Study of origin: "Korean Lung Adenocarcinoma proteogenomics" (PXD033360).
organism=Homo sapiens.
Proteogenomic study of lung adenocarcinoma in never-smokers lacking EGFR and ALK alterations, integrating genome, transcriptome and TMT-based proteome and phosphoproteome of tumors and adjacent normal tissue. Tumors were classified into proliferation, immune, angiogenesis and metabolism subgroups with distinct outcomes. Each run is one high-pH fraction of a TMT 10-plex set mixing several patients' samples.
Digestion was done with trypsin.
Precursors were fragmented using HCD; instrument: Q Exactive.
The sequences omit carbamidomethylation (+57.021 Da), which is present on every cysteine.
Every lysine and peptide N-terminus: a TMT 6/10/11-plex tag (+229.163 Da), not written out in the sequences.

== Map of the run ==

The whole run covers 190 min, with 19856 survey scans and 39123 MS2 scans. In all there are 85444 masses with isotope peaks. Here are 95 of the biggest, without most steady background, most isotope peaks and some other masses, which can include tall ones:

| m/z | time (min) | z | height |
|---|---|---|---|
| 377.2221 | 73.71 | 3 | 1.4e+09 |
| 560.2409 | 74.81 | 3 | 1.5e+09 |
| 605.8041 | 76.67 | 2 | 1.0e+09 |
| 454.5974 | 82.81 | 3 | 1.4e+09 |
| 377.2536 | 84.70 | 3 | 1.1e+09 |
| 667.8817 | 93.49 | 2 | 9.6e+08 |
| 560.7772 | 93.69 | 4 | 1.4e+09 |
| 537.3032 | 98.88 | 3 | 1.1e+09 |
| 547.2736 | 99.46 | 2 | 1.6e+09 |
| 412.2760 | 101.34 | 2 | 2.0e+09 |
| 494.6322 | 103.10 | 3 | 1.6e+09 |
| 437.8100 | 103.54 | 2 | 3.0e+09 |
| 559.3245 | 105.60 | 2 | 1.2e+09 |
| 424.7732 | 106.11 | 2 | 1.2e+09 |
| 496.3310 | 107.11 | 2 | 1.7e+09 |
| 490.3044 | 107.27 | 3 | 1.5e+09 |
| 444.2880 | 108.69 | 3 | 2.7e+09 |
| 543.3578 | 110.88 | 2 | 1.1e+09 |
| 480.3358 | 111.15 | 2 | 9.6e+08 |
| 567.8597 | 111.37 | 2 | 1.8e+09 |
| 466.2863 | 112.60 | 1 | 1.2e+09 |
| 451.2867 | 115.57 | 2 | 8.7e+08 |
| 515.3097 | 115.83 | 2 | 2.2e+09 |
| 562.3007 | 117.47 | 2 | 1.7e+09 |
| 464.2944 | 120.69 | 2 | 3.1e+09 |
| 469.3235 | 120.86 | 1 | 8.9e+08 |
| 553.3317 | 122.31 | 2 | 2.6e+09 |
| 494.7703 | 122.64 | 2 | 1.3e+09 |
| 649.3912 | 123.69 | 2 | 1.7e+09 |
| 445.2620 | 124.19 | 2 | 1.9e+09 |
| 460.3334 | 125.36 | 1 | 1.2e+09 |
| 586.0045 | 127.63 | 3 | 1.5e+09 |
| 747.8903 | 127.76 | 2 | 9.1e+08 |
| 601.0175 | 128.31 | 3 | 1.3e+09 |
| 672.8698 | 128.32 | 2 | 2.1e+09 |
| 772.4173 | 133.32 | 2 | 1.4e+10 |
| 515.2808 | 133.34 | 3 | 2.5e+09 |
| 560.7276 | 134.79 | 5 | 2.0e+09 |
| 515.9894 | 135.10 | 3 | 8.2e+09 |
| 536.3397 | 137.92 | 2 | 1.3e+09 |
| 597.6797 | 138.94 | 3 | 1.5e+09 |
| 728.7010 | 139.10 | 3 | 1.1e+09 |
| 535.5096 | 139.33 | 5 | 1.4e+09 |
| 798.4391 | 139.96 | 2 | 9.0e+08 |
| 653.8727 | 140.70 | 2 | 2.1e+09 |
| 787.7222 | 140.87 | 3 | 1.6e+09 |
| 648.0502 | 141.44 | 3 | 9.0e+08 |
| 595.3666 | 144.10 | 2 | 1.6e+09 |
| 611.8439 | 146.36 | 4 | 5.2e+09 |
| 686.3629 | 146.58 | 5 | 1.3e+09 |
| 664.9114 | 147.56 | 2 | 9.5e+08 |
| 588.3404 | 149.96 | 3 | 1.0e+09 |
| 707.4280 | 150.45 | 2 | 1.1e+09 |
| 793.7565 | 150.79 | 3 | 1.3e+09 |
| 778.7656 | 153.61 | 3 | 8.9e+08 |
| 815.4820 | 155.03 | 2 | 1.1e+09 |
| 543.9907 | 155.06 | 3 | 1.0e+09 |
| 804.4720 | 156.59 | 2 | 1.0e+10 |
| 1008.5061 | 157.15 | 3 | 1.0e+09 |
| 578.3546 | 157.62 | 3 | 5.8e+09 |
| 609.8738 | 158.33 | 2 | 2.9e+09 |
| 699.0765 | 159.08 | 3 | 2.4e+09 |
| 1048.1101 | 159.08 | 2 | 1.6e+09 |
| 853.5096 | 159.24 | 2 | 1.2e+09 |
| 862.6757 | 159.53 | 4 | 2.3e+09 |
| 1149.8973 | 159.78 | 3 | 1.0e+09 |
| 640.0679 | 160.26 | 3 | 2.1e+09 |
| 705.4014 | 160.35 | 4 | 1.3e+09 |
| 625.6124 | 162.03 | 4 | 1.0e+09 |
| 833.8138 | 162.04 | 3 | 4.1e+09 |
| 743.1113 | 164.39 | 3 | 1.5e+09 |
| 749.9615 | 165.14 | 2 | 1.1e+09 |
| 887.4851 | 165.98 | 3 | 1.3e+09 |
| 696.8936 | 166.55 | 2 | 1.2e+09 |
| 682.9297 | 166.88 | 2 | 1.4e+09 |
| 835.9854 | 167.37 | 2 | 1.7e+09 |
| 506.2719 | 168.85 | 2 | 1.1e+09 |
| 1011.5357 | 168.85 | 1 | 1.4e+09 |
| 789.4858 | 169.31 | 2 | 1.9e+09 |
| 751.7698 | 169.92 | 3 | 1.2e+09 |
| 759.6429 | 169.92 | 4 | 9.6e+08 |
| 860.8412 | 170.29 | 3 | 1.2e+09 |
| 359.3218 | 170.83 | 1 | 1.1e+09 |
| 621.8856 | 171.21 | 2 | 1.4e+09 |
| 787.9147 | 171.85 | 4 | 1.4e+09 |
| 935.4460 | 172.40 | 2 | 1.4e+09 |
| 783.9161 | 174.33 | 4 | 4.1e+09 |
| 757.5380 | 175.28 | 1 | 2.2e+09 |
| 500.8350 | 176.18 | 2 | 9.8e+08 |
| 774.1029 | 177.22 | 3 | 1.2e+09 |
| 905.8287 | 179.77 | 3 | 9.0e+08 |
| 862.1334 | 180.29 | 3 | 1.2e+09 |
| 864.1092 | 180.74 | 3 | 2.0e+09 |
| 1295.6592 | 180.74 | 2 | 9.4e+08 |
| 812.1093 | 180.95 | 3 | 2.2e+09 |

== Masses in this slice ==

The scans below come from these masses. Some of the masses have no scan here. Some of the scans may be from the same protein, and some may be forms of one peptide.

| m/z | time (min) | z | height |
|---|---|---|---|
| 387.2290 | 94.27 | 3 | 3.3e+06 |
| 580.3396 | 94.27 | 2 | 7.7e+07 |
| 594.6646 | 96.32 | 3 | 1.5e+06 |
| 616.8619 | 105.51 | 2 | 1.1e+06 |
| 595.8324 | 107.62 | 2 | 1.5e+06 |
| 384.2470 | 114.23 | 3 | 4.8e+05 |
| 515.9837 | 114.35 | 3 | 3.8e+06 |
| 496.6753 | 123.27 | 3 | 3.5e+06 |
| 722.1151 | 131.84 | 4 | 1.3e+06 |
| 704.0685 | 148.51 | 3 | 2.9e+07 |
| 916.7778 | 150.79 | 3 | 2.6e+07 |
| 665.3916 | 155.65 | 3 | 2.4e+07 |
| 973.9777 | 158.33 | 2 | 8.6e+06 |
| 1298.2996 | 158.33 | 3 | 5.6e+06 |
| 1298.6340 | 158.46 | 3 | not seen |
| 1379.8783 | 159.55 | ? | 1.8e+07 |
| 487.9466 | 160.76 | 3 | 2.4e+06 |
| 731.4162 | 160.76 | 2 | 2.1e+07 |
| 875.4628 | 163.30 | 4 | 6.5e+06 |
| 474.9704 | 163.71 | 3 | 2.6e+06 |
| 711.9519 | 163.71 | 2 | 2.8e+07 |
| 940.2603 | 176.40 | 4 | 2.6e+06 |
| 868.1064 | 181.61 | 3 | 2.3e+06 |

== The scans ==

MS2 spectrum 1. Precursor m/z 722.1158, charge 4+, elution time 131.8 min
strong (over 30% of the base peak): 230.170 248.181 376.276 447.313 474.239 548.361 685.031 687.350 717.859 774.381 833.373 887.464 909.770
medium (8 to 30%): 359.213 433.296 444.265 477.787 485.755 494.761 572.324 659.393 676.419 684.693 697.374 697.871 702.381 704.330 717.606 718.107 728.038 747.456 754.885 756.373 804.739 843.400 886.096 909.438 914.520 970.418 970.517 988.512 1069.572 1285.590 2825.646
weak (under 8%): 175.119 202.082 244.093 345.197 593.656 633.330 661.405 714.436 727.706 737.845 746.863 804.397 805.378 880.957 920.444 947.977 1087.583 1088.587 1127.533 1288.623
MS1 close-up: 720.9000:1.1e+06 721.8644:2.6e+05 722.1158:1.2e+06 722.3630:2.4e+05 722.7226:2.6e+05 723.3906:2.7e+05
Candidates, best first: no peptide assigned

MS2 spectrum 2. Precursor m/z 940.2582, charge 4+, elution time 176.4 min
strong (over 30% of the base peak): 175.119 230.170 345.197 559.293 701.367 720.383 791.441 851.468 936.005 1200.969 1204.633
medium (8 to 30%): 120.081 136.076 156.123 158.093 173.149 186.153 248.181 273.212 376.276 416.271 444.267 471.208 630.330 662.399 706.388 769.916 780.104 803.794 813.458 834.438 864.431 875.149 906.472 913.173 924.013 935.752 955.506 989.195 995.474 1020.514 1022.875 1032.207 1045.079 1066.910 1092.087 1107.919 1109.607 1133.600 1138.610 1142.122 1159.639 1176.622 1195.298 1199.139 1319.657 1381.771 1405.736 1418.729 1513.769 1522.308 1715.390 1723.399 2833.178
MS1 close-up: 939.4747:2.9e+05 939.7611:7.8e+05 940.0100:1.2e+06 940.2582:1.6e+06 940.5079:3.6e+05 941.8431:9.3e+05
Candidates, best first:
* DVDAAYMSKVELEAKVDALNDEINFLR selected as M+2 [near certain, 99%]
Source protein: Keratin, type II cytoskeletal 7 (KRT7, P08729) (or a close relative)
Fragment matches: 175.119 y1; 662.399 y5; 791.441 y6; 906.472 y7; 1020.514 y8; 1133.600 y9; 1204.633 y10; 1319.657 y11; 1418.729 y12; 924.013 y14 2+; 1045.079 y16 2+; 1109.607 y17 2+; 345.197 b1; 444.267 b2; 559.293 b3; 630.330 b4; 701.367 b5; 864.431 b6; 995.474 b7; 720.383 b9 2+; 769.916 b10 2+; 834.438 b11 2+; 955.506 b13 2+; 780.104 b15 3+; 851.468 b17 3+; 875.149 b18 3+; 989.195 b21 3+; 1032.207 b22 3+; 1107.919 b24 3+; 158.093 y1-NH3; 416.271 a2; 120.081 Imm-F; 136.076 Imm-Y; 230.170 tag ion

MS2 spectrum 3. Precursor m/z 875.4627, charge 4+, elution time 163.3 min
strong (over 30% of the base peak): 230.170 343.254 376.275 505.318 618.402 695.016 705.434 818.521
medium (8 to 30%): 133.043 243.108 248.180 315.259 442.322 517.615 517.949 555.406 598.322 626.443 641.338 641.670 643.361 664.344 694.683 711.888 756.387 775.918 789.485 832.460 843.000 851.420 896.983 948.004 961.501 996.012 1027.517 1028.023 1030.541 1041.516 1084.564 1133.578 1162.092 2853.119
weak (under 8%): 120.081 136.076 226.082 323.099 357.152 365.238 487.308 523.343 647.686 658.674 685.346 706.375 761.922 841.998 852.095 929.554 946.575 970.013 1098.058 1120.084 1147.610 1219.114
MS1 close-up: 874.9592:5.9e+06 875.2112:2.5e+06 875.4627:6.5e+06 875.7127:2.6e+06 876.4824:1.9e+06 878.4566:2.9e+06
Candidates, best first:
* LVLACEDVRHQLEECLAGNNQLSLEK selected as M+2 [very likely, 90%]
* LVLACEDVRHQLEECLAGNN[+0.9840]QLSLEK selected as M+1 [long shot, 5%]
Source protein: Thyroid receptor-interacting protein 11 (TRIP11, Q15643)
Fragment matches for the first candidate: 376.275 y1; 505.318 y2; 618.402 y3; 705.434 y4; 818.521 y5; 946.575 y6; 343.254 b1; 442.322 b2; 555.406 b3; 626.443 b4; 1030.541 b7; 643.361 b9 2+; 711.888 b10 2+; 775.918 b11 2+; 517.615 b11 3+; 832.460 b12 2+; 896.983 b13 2+; 598.322 b13 3+; 961.501 b14 2+; 641.338 b14 3+; 1041.516 b15 2+; 694.683 b15 3+; 1098.058 b16 2+; 1133.578 b17 2+; 1162.092 b18 2+; 1219.114 b19 2+; 487.308 y2-H2O; 929.554 y6-NH3; 315.259 a1; 243.108 int(NQ); 357.152 int(NNQ); 133.043 Imm-C(cam); 230.170 tag ion; 517.949 b11 3+ iso1; 641.670 b14 3+ iso1; 695.016 b15 3+ iso1

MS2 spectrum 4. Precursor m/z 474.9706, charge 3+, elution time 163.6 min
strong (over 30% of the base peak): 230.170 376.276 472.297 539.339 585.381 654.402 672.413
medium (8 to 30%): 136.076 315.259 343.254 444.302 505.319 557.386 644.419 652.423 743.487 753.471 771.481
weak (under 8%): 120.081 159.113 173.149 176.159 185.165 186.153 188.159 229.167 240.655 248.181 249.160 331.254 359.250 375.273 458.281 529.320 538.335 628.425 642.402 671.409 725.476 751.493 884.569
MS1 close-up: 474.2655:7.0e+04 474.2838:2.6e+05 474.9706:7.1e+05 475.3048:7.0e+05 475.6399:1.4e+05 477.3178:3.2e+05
Candidates, best first:
* LELSVLYK [near certain, 99%]
Source protein: Ubiquitin thioesterase OTUB1 (OTUB1, Q96FW1)
Fragment matches: 376.276 y1; 539.339 y2; 652.423 y3; 751.493 y4; 343.254 b1; 472.297 b2; 585.381 b3; 672.413 b4; 771.481 b5; 884.569 b6; 359.250 y1-NH3; 654.402 b4-H2O; 753.471 b5-H2O; 315.259 a1; 444.302 a2; 557.386 a3; 644.419 a4; 743.487 a5; 136.076 Imm-Y; 230.170 tag ion

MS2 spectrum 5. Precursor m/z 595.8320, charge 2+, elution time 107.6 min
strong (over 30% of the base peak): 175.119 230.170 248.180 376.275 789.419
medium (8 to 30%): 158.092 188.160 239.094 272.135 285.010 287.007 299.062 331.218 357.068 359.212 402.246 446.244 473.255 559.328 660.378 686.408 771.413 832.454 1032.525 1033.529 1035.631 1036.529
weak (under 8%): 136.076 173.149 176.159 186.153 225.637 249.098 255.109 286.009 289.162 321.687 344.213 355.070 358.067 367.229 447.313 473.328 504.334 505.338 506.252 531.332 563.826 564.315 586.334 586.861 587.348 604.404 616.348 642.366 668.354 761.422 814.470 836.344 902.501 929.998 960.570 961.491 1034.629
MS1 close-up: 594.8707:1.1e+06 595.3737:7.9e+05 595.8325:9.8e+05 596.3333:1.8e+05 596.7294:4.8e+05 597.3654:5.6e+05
Candidates, best first:
* ESLTEINR [near certain, 99%]
Source protein: Rho family-interacting cell polarization regulator 2 (RIPOR2, Q9Y4F9)
Fragment matches: 175.119 y1; 289.162 y2; 402.246 y3; 832.454 y7; 359.212 b1; 446.244 b2; 559.328 b3; 660.378 b4; 789.419 b5; 902.501 b6; 158.092 y1-NH3; 272.135 y2-NH3; 642.366 b4-H2O; 771.413 b5-H2O; 331.218 a1; 531.332 a3; 761.422 a5; 230.170 tag ion

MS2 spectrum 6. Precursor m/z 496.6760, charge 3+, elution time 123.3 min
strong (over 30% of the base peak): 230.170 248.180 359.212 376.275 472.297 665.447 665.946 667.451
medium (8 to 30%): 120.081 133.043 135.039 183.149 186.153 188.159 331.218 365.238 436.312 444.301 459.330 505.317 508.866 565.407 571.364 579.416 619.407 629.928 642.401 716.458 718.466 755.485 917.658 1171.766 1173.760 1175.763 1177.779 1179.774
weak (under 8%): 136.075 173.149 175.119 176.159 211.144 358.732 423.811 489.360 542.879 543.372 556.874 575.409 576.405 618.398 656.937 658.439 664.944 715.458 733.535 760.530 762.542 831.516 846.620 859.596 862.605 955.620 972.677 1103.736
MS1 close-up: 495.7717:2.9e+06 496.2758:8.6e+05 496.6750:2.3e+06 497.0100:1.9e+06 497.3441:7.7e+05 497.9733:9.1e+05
Candidates, best first:
* ELVAIKK [toss-up, 60%]
* EIVAIKK [long shot, 15%]
* EIVALKK [long shot, 15%]
* ELVALKK [long shot, 15%]
Source protein: Cyclin-dependent kinase-like 5 (CDKL5, O76039) (or a close relative)
Fragment matches for the first candidate: 376.275 y1; 733.535 y2; 846.620 y3; 423.811 y3 2+; 917.658 y4; 459.330 y4 2+; 508.866 y5 2+; 565.407 y6 2+; 359.212 b1; 472.297 b2; 571.364 b3; 642.401 b4; 755.485 b5; 556.874 b6 2+; 331.218 a1; 444.301 a2; 543.372 a3; 230.170 tag ion

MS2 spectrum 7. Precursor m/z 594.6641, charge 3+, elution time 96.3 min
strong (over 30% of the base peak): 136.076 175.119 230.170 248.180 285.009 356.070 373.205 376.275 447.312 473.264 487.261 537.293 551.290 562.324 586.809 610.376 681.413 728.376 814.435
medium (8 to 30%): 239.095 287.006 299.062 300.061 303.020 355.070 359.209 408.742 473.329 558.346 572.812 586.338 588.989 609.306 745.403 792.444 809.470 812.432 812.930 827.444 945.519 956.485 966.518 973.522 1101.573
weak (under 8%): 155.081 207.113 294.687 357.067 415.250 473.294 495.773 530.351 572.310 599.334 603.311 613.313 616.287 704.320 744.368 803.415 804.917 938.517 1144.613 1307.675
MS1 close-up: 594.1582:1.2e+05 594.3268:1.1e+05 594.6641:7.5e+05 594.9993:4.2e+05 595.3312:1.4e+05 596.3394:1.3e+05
Candidates, best first:
* ERTEVEQAYAK [near certain, 99%]
Source protein: Cdc42-interacting protein 4 (TRIP10, Q15642)
Fragment matches: 376.275 y1; 447.312 y2; 610.376 y3; 681.413 y4; 809.470 y5; 938.517 y6; 359.209 b1; 745.403 b4; 373.205 b4 2+; 973.522 b6; 487.261 b6 2+; 1101.573 b7; 551.290 b7 2+; 586.809 b8 2+; 792.444 y5-NH3; 599.334 b3-NH3; 728.376 b4-NH3; 827.444 b5-NH3; 956.485 b6-NH3; 945.519 a6; 588.989 prec-NH3 3+; 136.076 Imm-Y; 230.170 tag ion

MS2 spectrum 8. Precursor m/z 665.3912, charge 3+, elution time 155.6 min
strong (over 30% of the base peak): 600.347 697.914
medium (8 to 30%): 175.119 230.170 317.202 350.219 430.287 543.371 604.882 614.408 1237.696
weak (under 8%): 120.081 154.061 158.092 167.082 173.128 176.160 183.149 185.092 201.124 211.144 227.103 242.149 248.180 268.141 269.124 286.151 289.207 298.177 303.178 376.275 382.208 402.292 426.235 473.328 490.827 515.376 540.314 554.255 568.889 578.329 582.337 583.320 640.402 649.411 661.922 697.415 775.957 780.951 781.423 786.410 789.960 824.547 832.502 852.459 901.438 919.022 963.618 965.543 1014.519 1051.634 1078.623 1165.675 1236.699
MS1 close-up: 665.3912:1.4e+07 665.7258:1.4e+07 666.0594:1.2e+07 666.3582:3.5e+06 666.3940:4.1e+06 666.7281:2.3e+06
Candidates, best first:
* SLLAPLRLDADPSLQR [near certain, 99%]
Source protein: Keratin, type II cytoskeletal 7 (KRT7, P08729) (or a close relative)
Fragment matches: 175.119 y1; 303.178 y2; 600.347 y5; 786.410 y7; 901.438 y8; 1014.519 y9; 317.202 b1; 430.287 b2; 543.371 b3; 614.408 b4; 824.547 b6; 490.827 b7 2+; 604.882 b9 2+; 640.402 b10 2+; 697.914 b11 2+; 789.960 b13 2+; 158.092 y1-NH3; 286.151 y2-NH3; 582.337 y5-H2O; 583.320 y5-NH3; 963.618 b7-NH3; 780.951 b13-H2O 2+; 289.207 a1; 402.292 a2; 515.376 a3; 167.082 int(PS-H2O); 173.128 int(SL-CO); 183.149 int(PL-CO); 185.092 int(PS); 201.124 int(SL); 211.144 int(PL); 242.149 int(LQ); 298.177 int(PSL); 426.235 int(PSLQ); 230.170 tag ion

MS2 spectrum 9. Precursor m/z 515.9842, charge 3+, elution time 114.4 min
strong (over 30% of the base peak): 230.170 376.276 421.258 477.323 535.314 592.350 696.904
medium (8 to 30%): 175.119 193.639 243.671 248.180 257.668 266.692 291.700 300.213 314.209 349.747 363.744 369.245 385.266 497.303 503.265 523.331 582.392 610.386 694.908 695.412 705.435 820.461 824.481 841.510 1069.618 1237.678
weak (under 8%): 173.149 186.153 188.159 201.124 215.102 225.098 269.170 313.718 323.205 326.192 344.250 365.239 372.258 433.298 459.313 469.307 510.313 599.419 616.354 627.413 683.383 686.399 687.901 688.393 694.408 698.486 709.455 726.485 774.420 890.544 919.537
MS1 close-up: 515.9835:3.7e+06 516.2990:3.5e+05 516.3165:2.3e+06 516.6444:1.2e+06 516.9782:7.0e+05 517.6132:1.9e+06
Candidates, best first:
* RQIVDLDTK [near certain, 99%]
Source protein: p53 and DNA damage-regulated protein 1 (PDRG1, Q9NUG6)
Fragment matches: 376.276 y1; 477.323 y2; 592.350 y3; 705.435 y4; 820.461 y5; 919.537 y6; 193.639 b1 2+; 257.668 b2 2+; 627.413 b3; 314.209 b3 2+; 726.485 b4; 363.744 b4 2+; 841.510 b5; 421.258 b5 2+; 1069.618 b7; 535.314 b7 2+; 459.313 y2-H2O; 497.303 b2-NH3; 610.386 b3-NH3; 709.455 b4-NH3; 824.481 b5-NH3; 599.419 a3; 698.486 a4; 510.313 prec-NH3 3+; 215.102 int(VD); 230.170 tag ion

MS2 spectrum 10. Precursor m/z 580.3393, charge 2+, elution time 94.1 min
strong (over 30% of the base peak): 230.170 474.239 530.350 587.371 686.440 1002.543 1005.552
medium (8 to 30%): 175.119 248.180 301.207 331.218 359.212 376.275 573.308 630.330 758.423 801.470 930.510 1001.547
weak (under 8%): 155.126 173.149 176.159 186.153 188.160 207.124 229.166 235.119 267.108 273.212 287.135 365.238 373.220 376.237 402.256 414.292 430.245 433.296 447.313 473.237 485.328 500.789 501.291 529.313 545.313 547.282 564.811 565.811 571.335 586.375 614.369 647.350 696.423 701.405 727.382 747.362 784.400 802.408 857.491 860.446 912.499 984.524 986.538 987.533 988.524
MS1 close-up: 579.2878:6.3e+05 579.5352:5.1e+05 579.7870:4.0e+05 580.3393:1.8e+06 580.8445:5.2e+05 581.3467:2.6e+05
Candidates, best first:
* EDVGPGK [near certain, 99%]
Source protein: Aldo-keto reductase family 1 member A1 (AKR1A1, P14550)
Fragment matches: 376.275 y1; 433.296 y2; 530.350 y3; 587.371 y4; 686.440 y5; 801.470 y6; 359.212 b1; 474.239 b2; 573.308 b3; 630.330 b4; 727.382 b5; 784.400 b6; 331.218 a1; 545.313 a3; 571.335 prec-H2O 2+; 230.170 tag ion

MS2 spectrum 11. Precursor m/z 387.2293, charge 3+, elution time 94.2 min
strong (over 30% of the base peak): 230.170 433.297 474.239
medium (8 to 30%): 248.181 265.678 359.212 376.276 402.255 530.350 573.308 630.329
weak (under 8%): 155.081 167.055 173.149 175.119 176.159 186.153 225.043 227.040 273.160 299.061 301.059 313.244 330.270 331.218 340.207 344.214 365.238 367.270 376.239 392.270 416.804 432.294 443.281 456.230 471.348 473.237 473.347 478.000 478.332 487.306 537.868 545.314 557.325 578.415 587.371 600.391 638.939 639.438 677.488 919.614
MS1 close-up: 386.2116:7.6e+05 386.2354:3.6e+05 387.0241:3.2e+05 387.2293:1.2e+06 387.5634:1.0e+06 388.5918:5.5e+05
The same neutral mass as scan 10, in a different charge state and at about the same time. Recurring here: scan 10's b1, b2, b3, b4, y1, y2, y3 and y4.
Candidates, best first:
* EDVGPGK [near certain, 99%]
Source protein: Aldo-keto reductase family 1 member A1 (AKR1A1, P14550)
Fragment matches: 376.276 y1; 433.297 y2; 530.350 y3; 265.678 y3 2+; 587.371 y4; 359.212 b1; 474.239 b2; 573.308 b3; 630.329 b4; 456.230 b2-H2O; 331.218 a1; 545.314 a3; 155.081 int(GP); 230.170 tag ion

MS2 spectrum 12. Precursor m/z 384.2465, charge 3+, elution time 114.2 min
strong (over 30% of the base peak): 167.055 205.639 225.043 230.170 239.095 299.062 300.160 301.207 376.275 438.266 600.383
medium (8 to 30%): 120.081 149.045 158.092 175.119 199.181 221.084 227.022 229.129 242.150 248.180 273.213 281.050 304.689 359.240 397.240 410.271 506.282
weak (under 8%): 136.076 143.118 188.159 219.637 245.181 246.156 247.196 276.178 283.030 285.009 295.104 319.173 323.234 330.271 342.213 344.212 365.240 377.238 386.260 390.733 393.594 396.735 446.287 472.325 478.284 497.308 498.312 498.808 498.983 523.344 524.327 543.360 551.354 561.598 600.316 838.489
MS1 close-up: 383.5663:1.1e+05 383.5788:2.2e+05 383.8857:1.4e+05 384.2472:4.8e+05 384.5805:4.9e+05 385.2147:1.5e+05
Candidates, best first:
* AHLGALLAR [near certain, 99%]
Source protein: Cholecystokinin (CCK, P06307)
Fragment matches: 175.119 y1; 246.156 y2; 359.240 y3; 472.325 y4; 543.360 y5; 600.383 y6; 301.207 b1; 438.266 b2; 219.637 b2 2+; 551.354 b3; 276.178 b3 2+; 304.689 b4 2+; 158.092 y1-NH3; 229.129 y2-NH3; 342.213 y3-NH3; 273.213 a1; 410.271 a2; 242.150 int(LGA); 230.170 tag ion

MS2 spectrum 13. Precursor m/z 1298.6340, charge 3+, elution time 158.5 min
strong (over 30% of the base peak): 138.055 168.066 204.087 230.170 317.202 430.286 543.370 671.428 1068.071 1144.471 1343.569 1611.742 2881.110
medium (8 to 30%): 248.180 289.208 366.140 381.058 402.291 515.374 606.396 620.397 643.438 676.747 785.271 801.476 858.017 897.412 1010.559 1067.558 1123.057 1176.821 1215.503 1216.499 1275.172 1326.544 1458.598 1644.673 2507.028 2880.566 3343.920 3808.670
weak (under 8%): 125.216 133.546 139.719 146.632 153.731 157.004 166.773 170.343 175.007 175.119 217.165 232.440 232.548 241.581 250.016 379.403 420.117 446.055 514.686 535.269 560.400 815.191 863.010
Candidates, best first:
* SLLQPNKFGGTICSGDIWDQASCSSSTTCVR selected as M+3 [near certain, 99%]
Source protein: Complement component C8 alpha chain (C8A, P07357)
Fragment matches: 175.119 y1; 535.269 y4; 897.412 y8; 1144.471 y10; 1215.503 y11; 1343.569 y12; 1458.598 y13; 1644.673 y14; 317.202 b1; 430.286 b2; 543.370 b3; 671.428 b4; 620.397 b7 2+; 801.476 b11 2+; 858.017 b12 2+; 289.208 a1; 402.291 a2; 515.374 a3; 643.438 a4; 420.117 int(CSGD); 230.170 tag ion; 1216.499 y11 iso1

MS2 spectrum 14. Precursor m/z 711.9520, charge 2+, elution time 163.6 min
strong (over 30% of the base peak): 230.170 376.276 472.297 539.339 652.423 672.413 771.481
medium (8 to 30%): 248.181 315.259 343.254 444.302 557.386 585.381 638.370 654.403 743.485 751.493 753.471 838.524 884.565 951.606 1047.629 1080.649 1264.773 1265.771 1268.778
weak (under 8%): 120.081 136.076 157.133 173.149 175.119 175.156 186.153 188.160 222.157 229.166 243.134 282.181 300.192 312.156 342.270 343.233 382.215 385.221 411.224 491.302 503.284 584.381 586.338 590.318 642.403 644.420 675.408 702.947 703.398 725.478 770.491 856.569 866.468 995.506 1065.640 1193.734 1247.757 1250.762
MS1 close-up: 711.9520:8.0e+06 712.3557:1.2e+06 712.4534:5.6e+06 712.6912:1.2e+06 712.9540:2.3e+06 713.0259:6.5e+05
Same neutral mass as scan 4, in a different charge state and at about the same time. Recurring here: that scan's b3, b4, b5, b6, y1, y2, y3 and y4.
Candidates, best first:
* LELSVLYK [near certain, 99%]
Source protein: Ubiquitin thioesterase OTUB1 (OTUB1, Q96FW1)
Fragment matches: 376.276 y1; 539.339 y2; 652.423 y3; 751.493 y4; 838.524 y5; 951.606 y6; 1080.649 y7; 343.254 b1; 472.297 b2; 585.381 b3; 672.413 b4; 771.481 b5; 884.565 b6; 1047.629 b7; 654.403 b4-H2O; 753.471 b5-H2O; 315.259 a1; 444.302 a2; 557.386 a3; 644.420 a4; 743.485 a5; 856.569 a6; 702.947 prec-H2O 2+; 243.134 int(EL); 282.181 int(LSV-H2O); 300.192 int(LSV); 136.076 Imm-Y; 230.170 tag ion
Looks chimeric with: LCSLYENDCIFDK (3+, m/z 712.36): 491.302 y2; 503.284 b2; 590.318 b3; 638.370 y3; 703.398 b4; 866.468 b5; 995.506 b6

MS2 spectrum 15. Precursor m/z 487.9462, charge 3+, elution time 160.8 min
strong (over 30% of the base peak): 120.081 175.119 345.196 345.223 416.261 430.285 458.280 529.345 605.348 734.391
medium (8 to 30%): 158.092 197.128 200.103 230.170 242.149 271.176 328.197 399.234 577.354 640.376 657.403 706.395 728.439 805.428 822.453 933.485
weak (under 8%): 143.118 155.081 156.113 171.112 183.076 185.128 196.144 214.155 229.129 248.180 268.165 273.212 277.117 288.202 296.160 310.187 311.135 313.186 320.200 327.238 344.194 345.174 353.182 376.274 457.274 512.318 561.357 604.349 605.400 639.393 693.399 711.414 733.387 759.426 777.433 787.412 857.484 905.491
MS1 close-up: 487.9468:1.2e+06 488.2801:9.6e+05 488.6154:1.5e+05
Candidates, best first:
* DIFEAQIAGLR [near certain, 99%]
Source protein: Keratin, type II cytoskeletal 7 (KRT7, P08729) (or a close relative)
Fragment matches: 175.119 y1; 288.202 y2; 345.223 y3; 416.261 y4; 529.345 y5; 657.403 y6; 728.439 y7; 857.484 y8; 345.196 b1; 458.280 b2; 605.348 b3; 734.391 b4; 805.428 b5; 933.485 b6; 158.092 y1-NH3; 271.176 y2-NH3; 328.197 y3-NH3; 399.234 y4-NH3; 512.318 y5-NH3; 640.376 y6-NH3; 711.414 y7-NH3; 787.412 b5-H2O; 430.285 a2; 577.354 a3; 706.395 a4; 777.433 a5; 905.491 a6; 143.118 int(GL-CO); 171.112 int(GL); 185.128 int(IA); 200.103 int(AQ); 214.155 int(QI-CO); 242.149 int(QI); 277.117 int(FE); 313.186 int(AQI); 120.081 Imm-F; 230.170 tag ion

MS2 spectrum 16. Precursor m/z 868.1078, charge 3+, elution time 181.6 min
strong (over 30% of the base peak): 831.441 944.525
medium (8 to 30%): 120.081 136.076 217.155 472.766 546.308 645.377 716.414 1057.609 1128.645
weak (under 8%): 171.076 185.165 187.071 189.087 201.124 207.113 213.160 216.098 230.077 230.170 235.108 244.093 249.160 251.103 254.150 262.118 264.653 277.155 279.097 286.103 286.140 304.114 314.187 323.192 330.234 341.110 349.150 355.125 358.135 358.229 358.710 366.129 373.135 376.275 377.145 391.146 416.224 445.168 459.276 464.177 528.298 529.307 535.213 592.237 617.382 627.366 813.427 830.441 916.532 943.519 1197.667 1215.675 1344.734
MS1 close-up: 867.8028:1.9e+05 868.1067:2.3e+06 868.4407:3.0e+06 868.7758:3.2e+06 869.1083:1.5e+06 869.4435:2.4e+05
Candidates, best first:
* QTSVADLLASFNDQSTSDYLVV [near certain, 99%]
Source protein: Ubiquitin thioesterase OTUB1 (OTUB1, Q96FW1)
Fragment matches: 217.155 y2; 358.229 b1; 459.276 b2; 546.308 b3; 645.377 b4; 716.414 b5; 831.441 b6; 944.525 b7; 1057.609 b8; 1128.645 b9; 1215.675 b10; 528.298 b3-H2O; 627.366 b4-H2O; 813.427 b6-H2O; 1197.667 b10-H2O; 1344.734 b11-H2O; 617.382 a4; 916.532 a7; 171.076 int(TS-H2O); 185.165 int(LV-CO); 187.071 int(AD); 189.087 int(TS); 207.113 int(SF-CO); 213.160 int(LV); 216.098 int(QS); 230.077 int(ND); 235.108 int(SF); 244.093 int(DQ); 249.160 int(YL-CO); 251.103 int(DY-CO); 262.118 int(FN); 277.155 int(YL); 279.097 int(DY); 286.103 int(TSD-H2O); 286.140 int(VAD); 304.114 int(TSD); 349.150 int(SFN); 358.135 int(NDQ); 366.129 int(SDY); 377.145 int(FND); 391.146 int(STSD); 445.168 int(NDQS); 464.177 int(SFND); 120.081 Imm-F; 136.076 Imm-Y; 230.170 tag ion

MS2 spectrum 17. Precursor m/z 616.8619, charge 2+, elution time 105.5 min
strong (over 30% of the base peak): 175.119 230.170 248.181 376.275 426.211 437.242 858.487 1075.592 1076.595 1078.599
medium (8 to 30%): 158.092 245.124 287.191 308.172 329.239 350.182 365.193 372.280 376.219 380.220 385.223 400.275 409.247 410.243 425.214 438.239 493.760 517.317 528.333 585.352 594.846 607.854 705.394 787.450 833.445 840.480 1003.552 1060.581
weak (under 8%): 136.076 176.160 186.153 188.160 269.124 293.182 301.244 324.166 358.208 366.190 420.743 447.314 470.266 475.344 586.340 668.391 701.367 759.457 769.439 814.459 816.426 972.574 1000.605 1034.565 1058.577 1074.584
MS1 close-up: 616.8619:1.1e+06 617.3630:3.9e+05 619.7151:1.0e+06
Candidates, best first:
* GLQGTTALSR [near certain, 99%]
Source protein: Methyltransferase HEMK2 (HEMK2, Q9Y5N5)
Fragment matches: 175.119 y1; 705.394 y7; 833.445 y8; 287.191 b1; 400.275 b2; 528.333 b3; 585.352 b4; 787.450 b6; 858.487 b7; 158.092 y1-NH3; 245.124 y2-NH3; 358.208 y3-NH3; 816.426 y8-NH3; 668.391 b5-H2O; 769.439 b6-H2O; 840.480 b7-H2O; 372.280 a2; 759.457 a6; 607.854 prec-H2O 2+; 230.170 tag ion

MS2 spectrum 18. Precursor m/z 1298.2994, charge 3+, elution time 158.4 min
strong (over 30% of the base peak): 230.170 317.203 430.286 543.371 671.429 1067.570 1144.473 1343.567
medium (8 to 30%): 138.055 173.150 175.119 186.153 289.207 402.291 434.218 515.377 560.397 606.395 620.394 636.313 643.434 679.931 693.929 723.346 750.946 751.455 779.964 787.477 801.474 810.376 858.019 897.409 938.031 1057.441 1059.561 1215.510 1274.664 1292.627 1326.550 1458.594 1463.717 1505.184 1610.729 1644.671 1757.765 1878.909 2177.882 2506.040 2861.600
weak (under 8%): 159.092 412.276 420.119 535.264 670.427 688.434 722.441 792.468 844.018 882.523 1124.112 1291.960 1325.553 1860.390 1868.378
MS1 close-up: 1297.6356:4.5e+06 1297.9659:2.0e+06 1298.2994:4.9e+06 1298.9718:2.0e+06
Candidates, best first:
* SLLQPNKFGGTICSGDIWDQASCSSSTTCVR selected as M+2 [near certain, 99%]
Source protein: Complement component C8 alpha chain (C8A, P07357)
Fragment matches: 175.119 y1; 434.218 y3; 535.264 y4; 636.313 y5; 723.346 y6; 810.376 y7; 897.409 y8; 1057.441 y9; 1144.473 y10; 1215.510 y11; 1343.567 y12; 1458.594 y13; 1644.671 y14; 1757.765 y15; 1326.550 y24 2+; 1505.184 y25 2+; 1610.729 y27 2+; 317.203 b1; 430.286 b2; 543.371 b3; 671.429 b4; 882.523 b6; 620.394 b7 2+; 693.929 b8 2+; 722.441 b9 2+; 750.946 b10 2+; 801.474 b11 2+; 858.019 b12 2+; 938.031 b13 2+; 1067.570 b16 2+; 1124.112 b17 2+; 1274.664 b19 2+; 1325.553 y12-H2O; 412.276 b2-H2O; 751.455 b5-NH3; 792.468 b11-H2O 2+; 289.207 a1; 402.291 a2; 515.377 a3; 643.434 a4; 1291.960 prec-NH3 3+; 420.119 int(CSGD); 159.092 Imm-W; 230.170 tag ion

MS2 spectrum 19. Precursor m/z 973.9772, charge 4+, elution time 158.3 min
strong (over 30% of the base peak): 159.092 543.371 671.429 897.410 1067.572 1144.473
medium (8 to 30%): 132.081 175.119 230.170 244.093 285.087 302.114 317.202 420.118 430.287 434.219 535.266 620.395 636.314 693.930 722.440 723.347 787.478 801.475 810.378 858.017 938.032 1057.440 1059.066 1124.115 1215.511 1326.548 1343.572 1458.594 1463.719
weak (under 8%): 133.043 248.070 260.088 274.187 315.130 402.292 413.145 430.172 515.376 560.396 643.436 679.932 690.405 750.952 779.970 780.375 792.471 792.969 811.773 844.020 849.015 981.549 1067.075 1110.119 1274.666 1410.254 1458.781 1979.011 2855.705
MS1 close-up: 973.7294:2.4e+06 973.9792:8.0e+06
Candidates, best first:
* SLLQPNKFGGTICSGDIWDQASCSSSTTCVR selected as M+2 [near certain, 99%]
Source protein: Complement component C8 alpha chain (C8A, P07357)
Fragment matches: 175.119 y1; 274.187 y2; 434.219 y3; 535.266 y4; 636.314 y5; 723.347 y6; 810.378 y7; 897.410 y8; 1057.440 y9; 1144.473 y10; 1215.511 y11; 1343.572 y12; 1458.594 y13; 317.202 b1; 430.287 b2; 543.371 b3; 671.429 b4; 620.395 b7 2+; 693.930 b8 2+; 722.440 b9 2+; 750.952 b10 2+; 801.475 b11 2+; 858.017 b12 2+; 938.032 b13 2+; 981.549 b14 2+; 1067.572 b16 2+; 1124.115 b17 2+; 1274.666 b19 2+; 792.471 b11-H2O 2+; 792.969 b11-NH3 2+; 849.015 b12-H2O 2+; 1059.066 b16-NH3 2+; 402.292 a2; 515.376 a3; 643.436 a4; 244.093 int(DQ); 248.070 int(CS); 260.088 int(SGD); 302.114 int(WD); 315.130 int(DQA); 420.118 int(CSGD); 430.172 int(WDQ); 133.043 Imm-C(cam); 159.092 Imm-W; 230.170 tag ion

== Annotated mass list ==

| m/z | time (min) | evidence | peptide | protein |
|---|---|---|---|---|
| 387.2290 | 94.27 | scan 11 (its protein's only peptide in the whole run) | EDVGPGK | AKR1A1 (rests on one peptide) |
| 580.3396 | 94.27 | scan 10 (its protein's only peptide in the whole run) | EDVGPGK | AKR1A1 (rests on one peptide) |
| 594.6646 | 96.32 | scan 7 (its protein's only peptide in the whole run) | ERTEVEQAYAK | TRIP10 (rests on one peptide) |
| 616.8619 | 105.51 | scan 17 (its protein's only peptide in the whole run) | GLQGTTALSR | HEMK2 (rests on one peptide) |
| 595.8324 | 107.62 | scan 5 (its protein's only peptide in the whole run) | ESLTEINR | RIPOR2 (rests on one peptide) |
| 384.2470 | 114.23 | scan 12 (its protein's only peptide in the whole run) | AHLGALLAR | CCK (rests on one peptide) |
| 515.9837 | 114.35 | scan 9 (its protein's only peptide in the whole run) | RQIVDLDTK | PDRG1 (rests on one peptide) |
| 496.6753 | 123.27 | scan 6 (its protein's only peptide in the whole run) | ELVAIKK (I or L uncertain) | CDKL5 (or a close relative) (rests on one peptide) |
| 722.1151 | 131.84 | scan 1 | unknown | - |
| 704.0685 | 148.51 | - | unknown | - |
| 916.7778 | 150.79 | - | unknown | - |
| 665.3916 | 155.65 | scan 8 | SLLAPLRLDADPSLQR | KRT7 (or a close relative) |
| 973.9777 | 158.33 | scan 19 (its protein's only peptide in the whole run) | SLLQPNKFGGTICSGDIWDQASCSSSTTCVR selected as M+2 | C8A (rests on one peptide) |
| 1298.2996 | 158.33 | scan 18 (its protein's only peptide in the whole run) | SLLQPNKFGGTICSGDIWDQASCSSSTTCVR selected as M+2 | C8A (rests on one peptide) |
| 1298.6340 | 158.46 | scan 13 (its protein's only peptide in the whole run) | SLLQPNKFGGTICSGDIWDQASCSSSTTCVR selected as M+3 | C8A (rests on one peptide) |
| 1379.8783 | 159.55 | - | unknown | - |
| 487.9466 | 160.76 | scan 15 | DIFEAQIAGLR | KRT7 (or a close relative) |
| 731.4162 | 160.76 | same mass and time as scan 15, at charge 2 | DIFEAQIAGLR | KRT7 (or a close relative) |
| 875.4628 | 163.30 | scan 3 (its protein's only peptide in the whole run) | LVLACEDVRHQLEECLAGNNQLSLEK selected as M+2 | TRIP11 (rests on one peptide) |
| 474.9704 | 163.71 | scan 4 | LELSVLYK | OTUB1 |
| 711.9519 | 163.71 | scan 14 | LELSVLYK | OTUB1 |
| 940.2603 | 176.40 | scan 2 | DVDAAYMSKVELEAKVDALNDEINFLR selected as M+2 | KRT7 (or a close relative) |
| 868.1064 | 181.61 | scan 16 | QTSVADLLASFNDQSTSDYLVV | OTUB1 |

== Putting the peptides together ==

- Scans 2, 8 and 15: 3 peptides of Keratin, type II cytoskeletal 7 (KRT7, P08729). These scans cover residues 71-86, 139-149 and 200-226 of its 469 residues.
- Scans 4, 14 and 16: 2 peptides of Ubiquitin thioesterase OTUB1 (OTUB1, Q96FW1). These scans cover residues 52-59 and 152-173 of its 271 residues.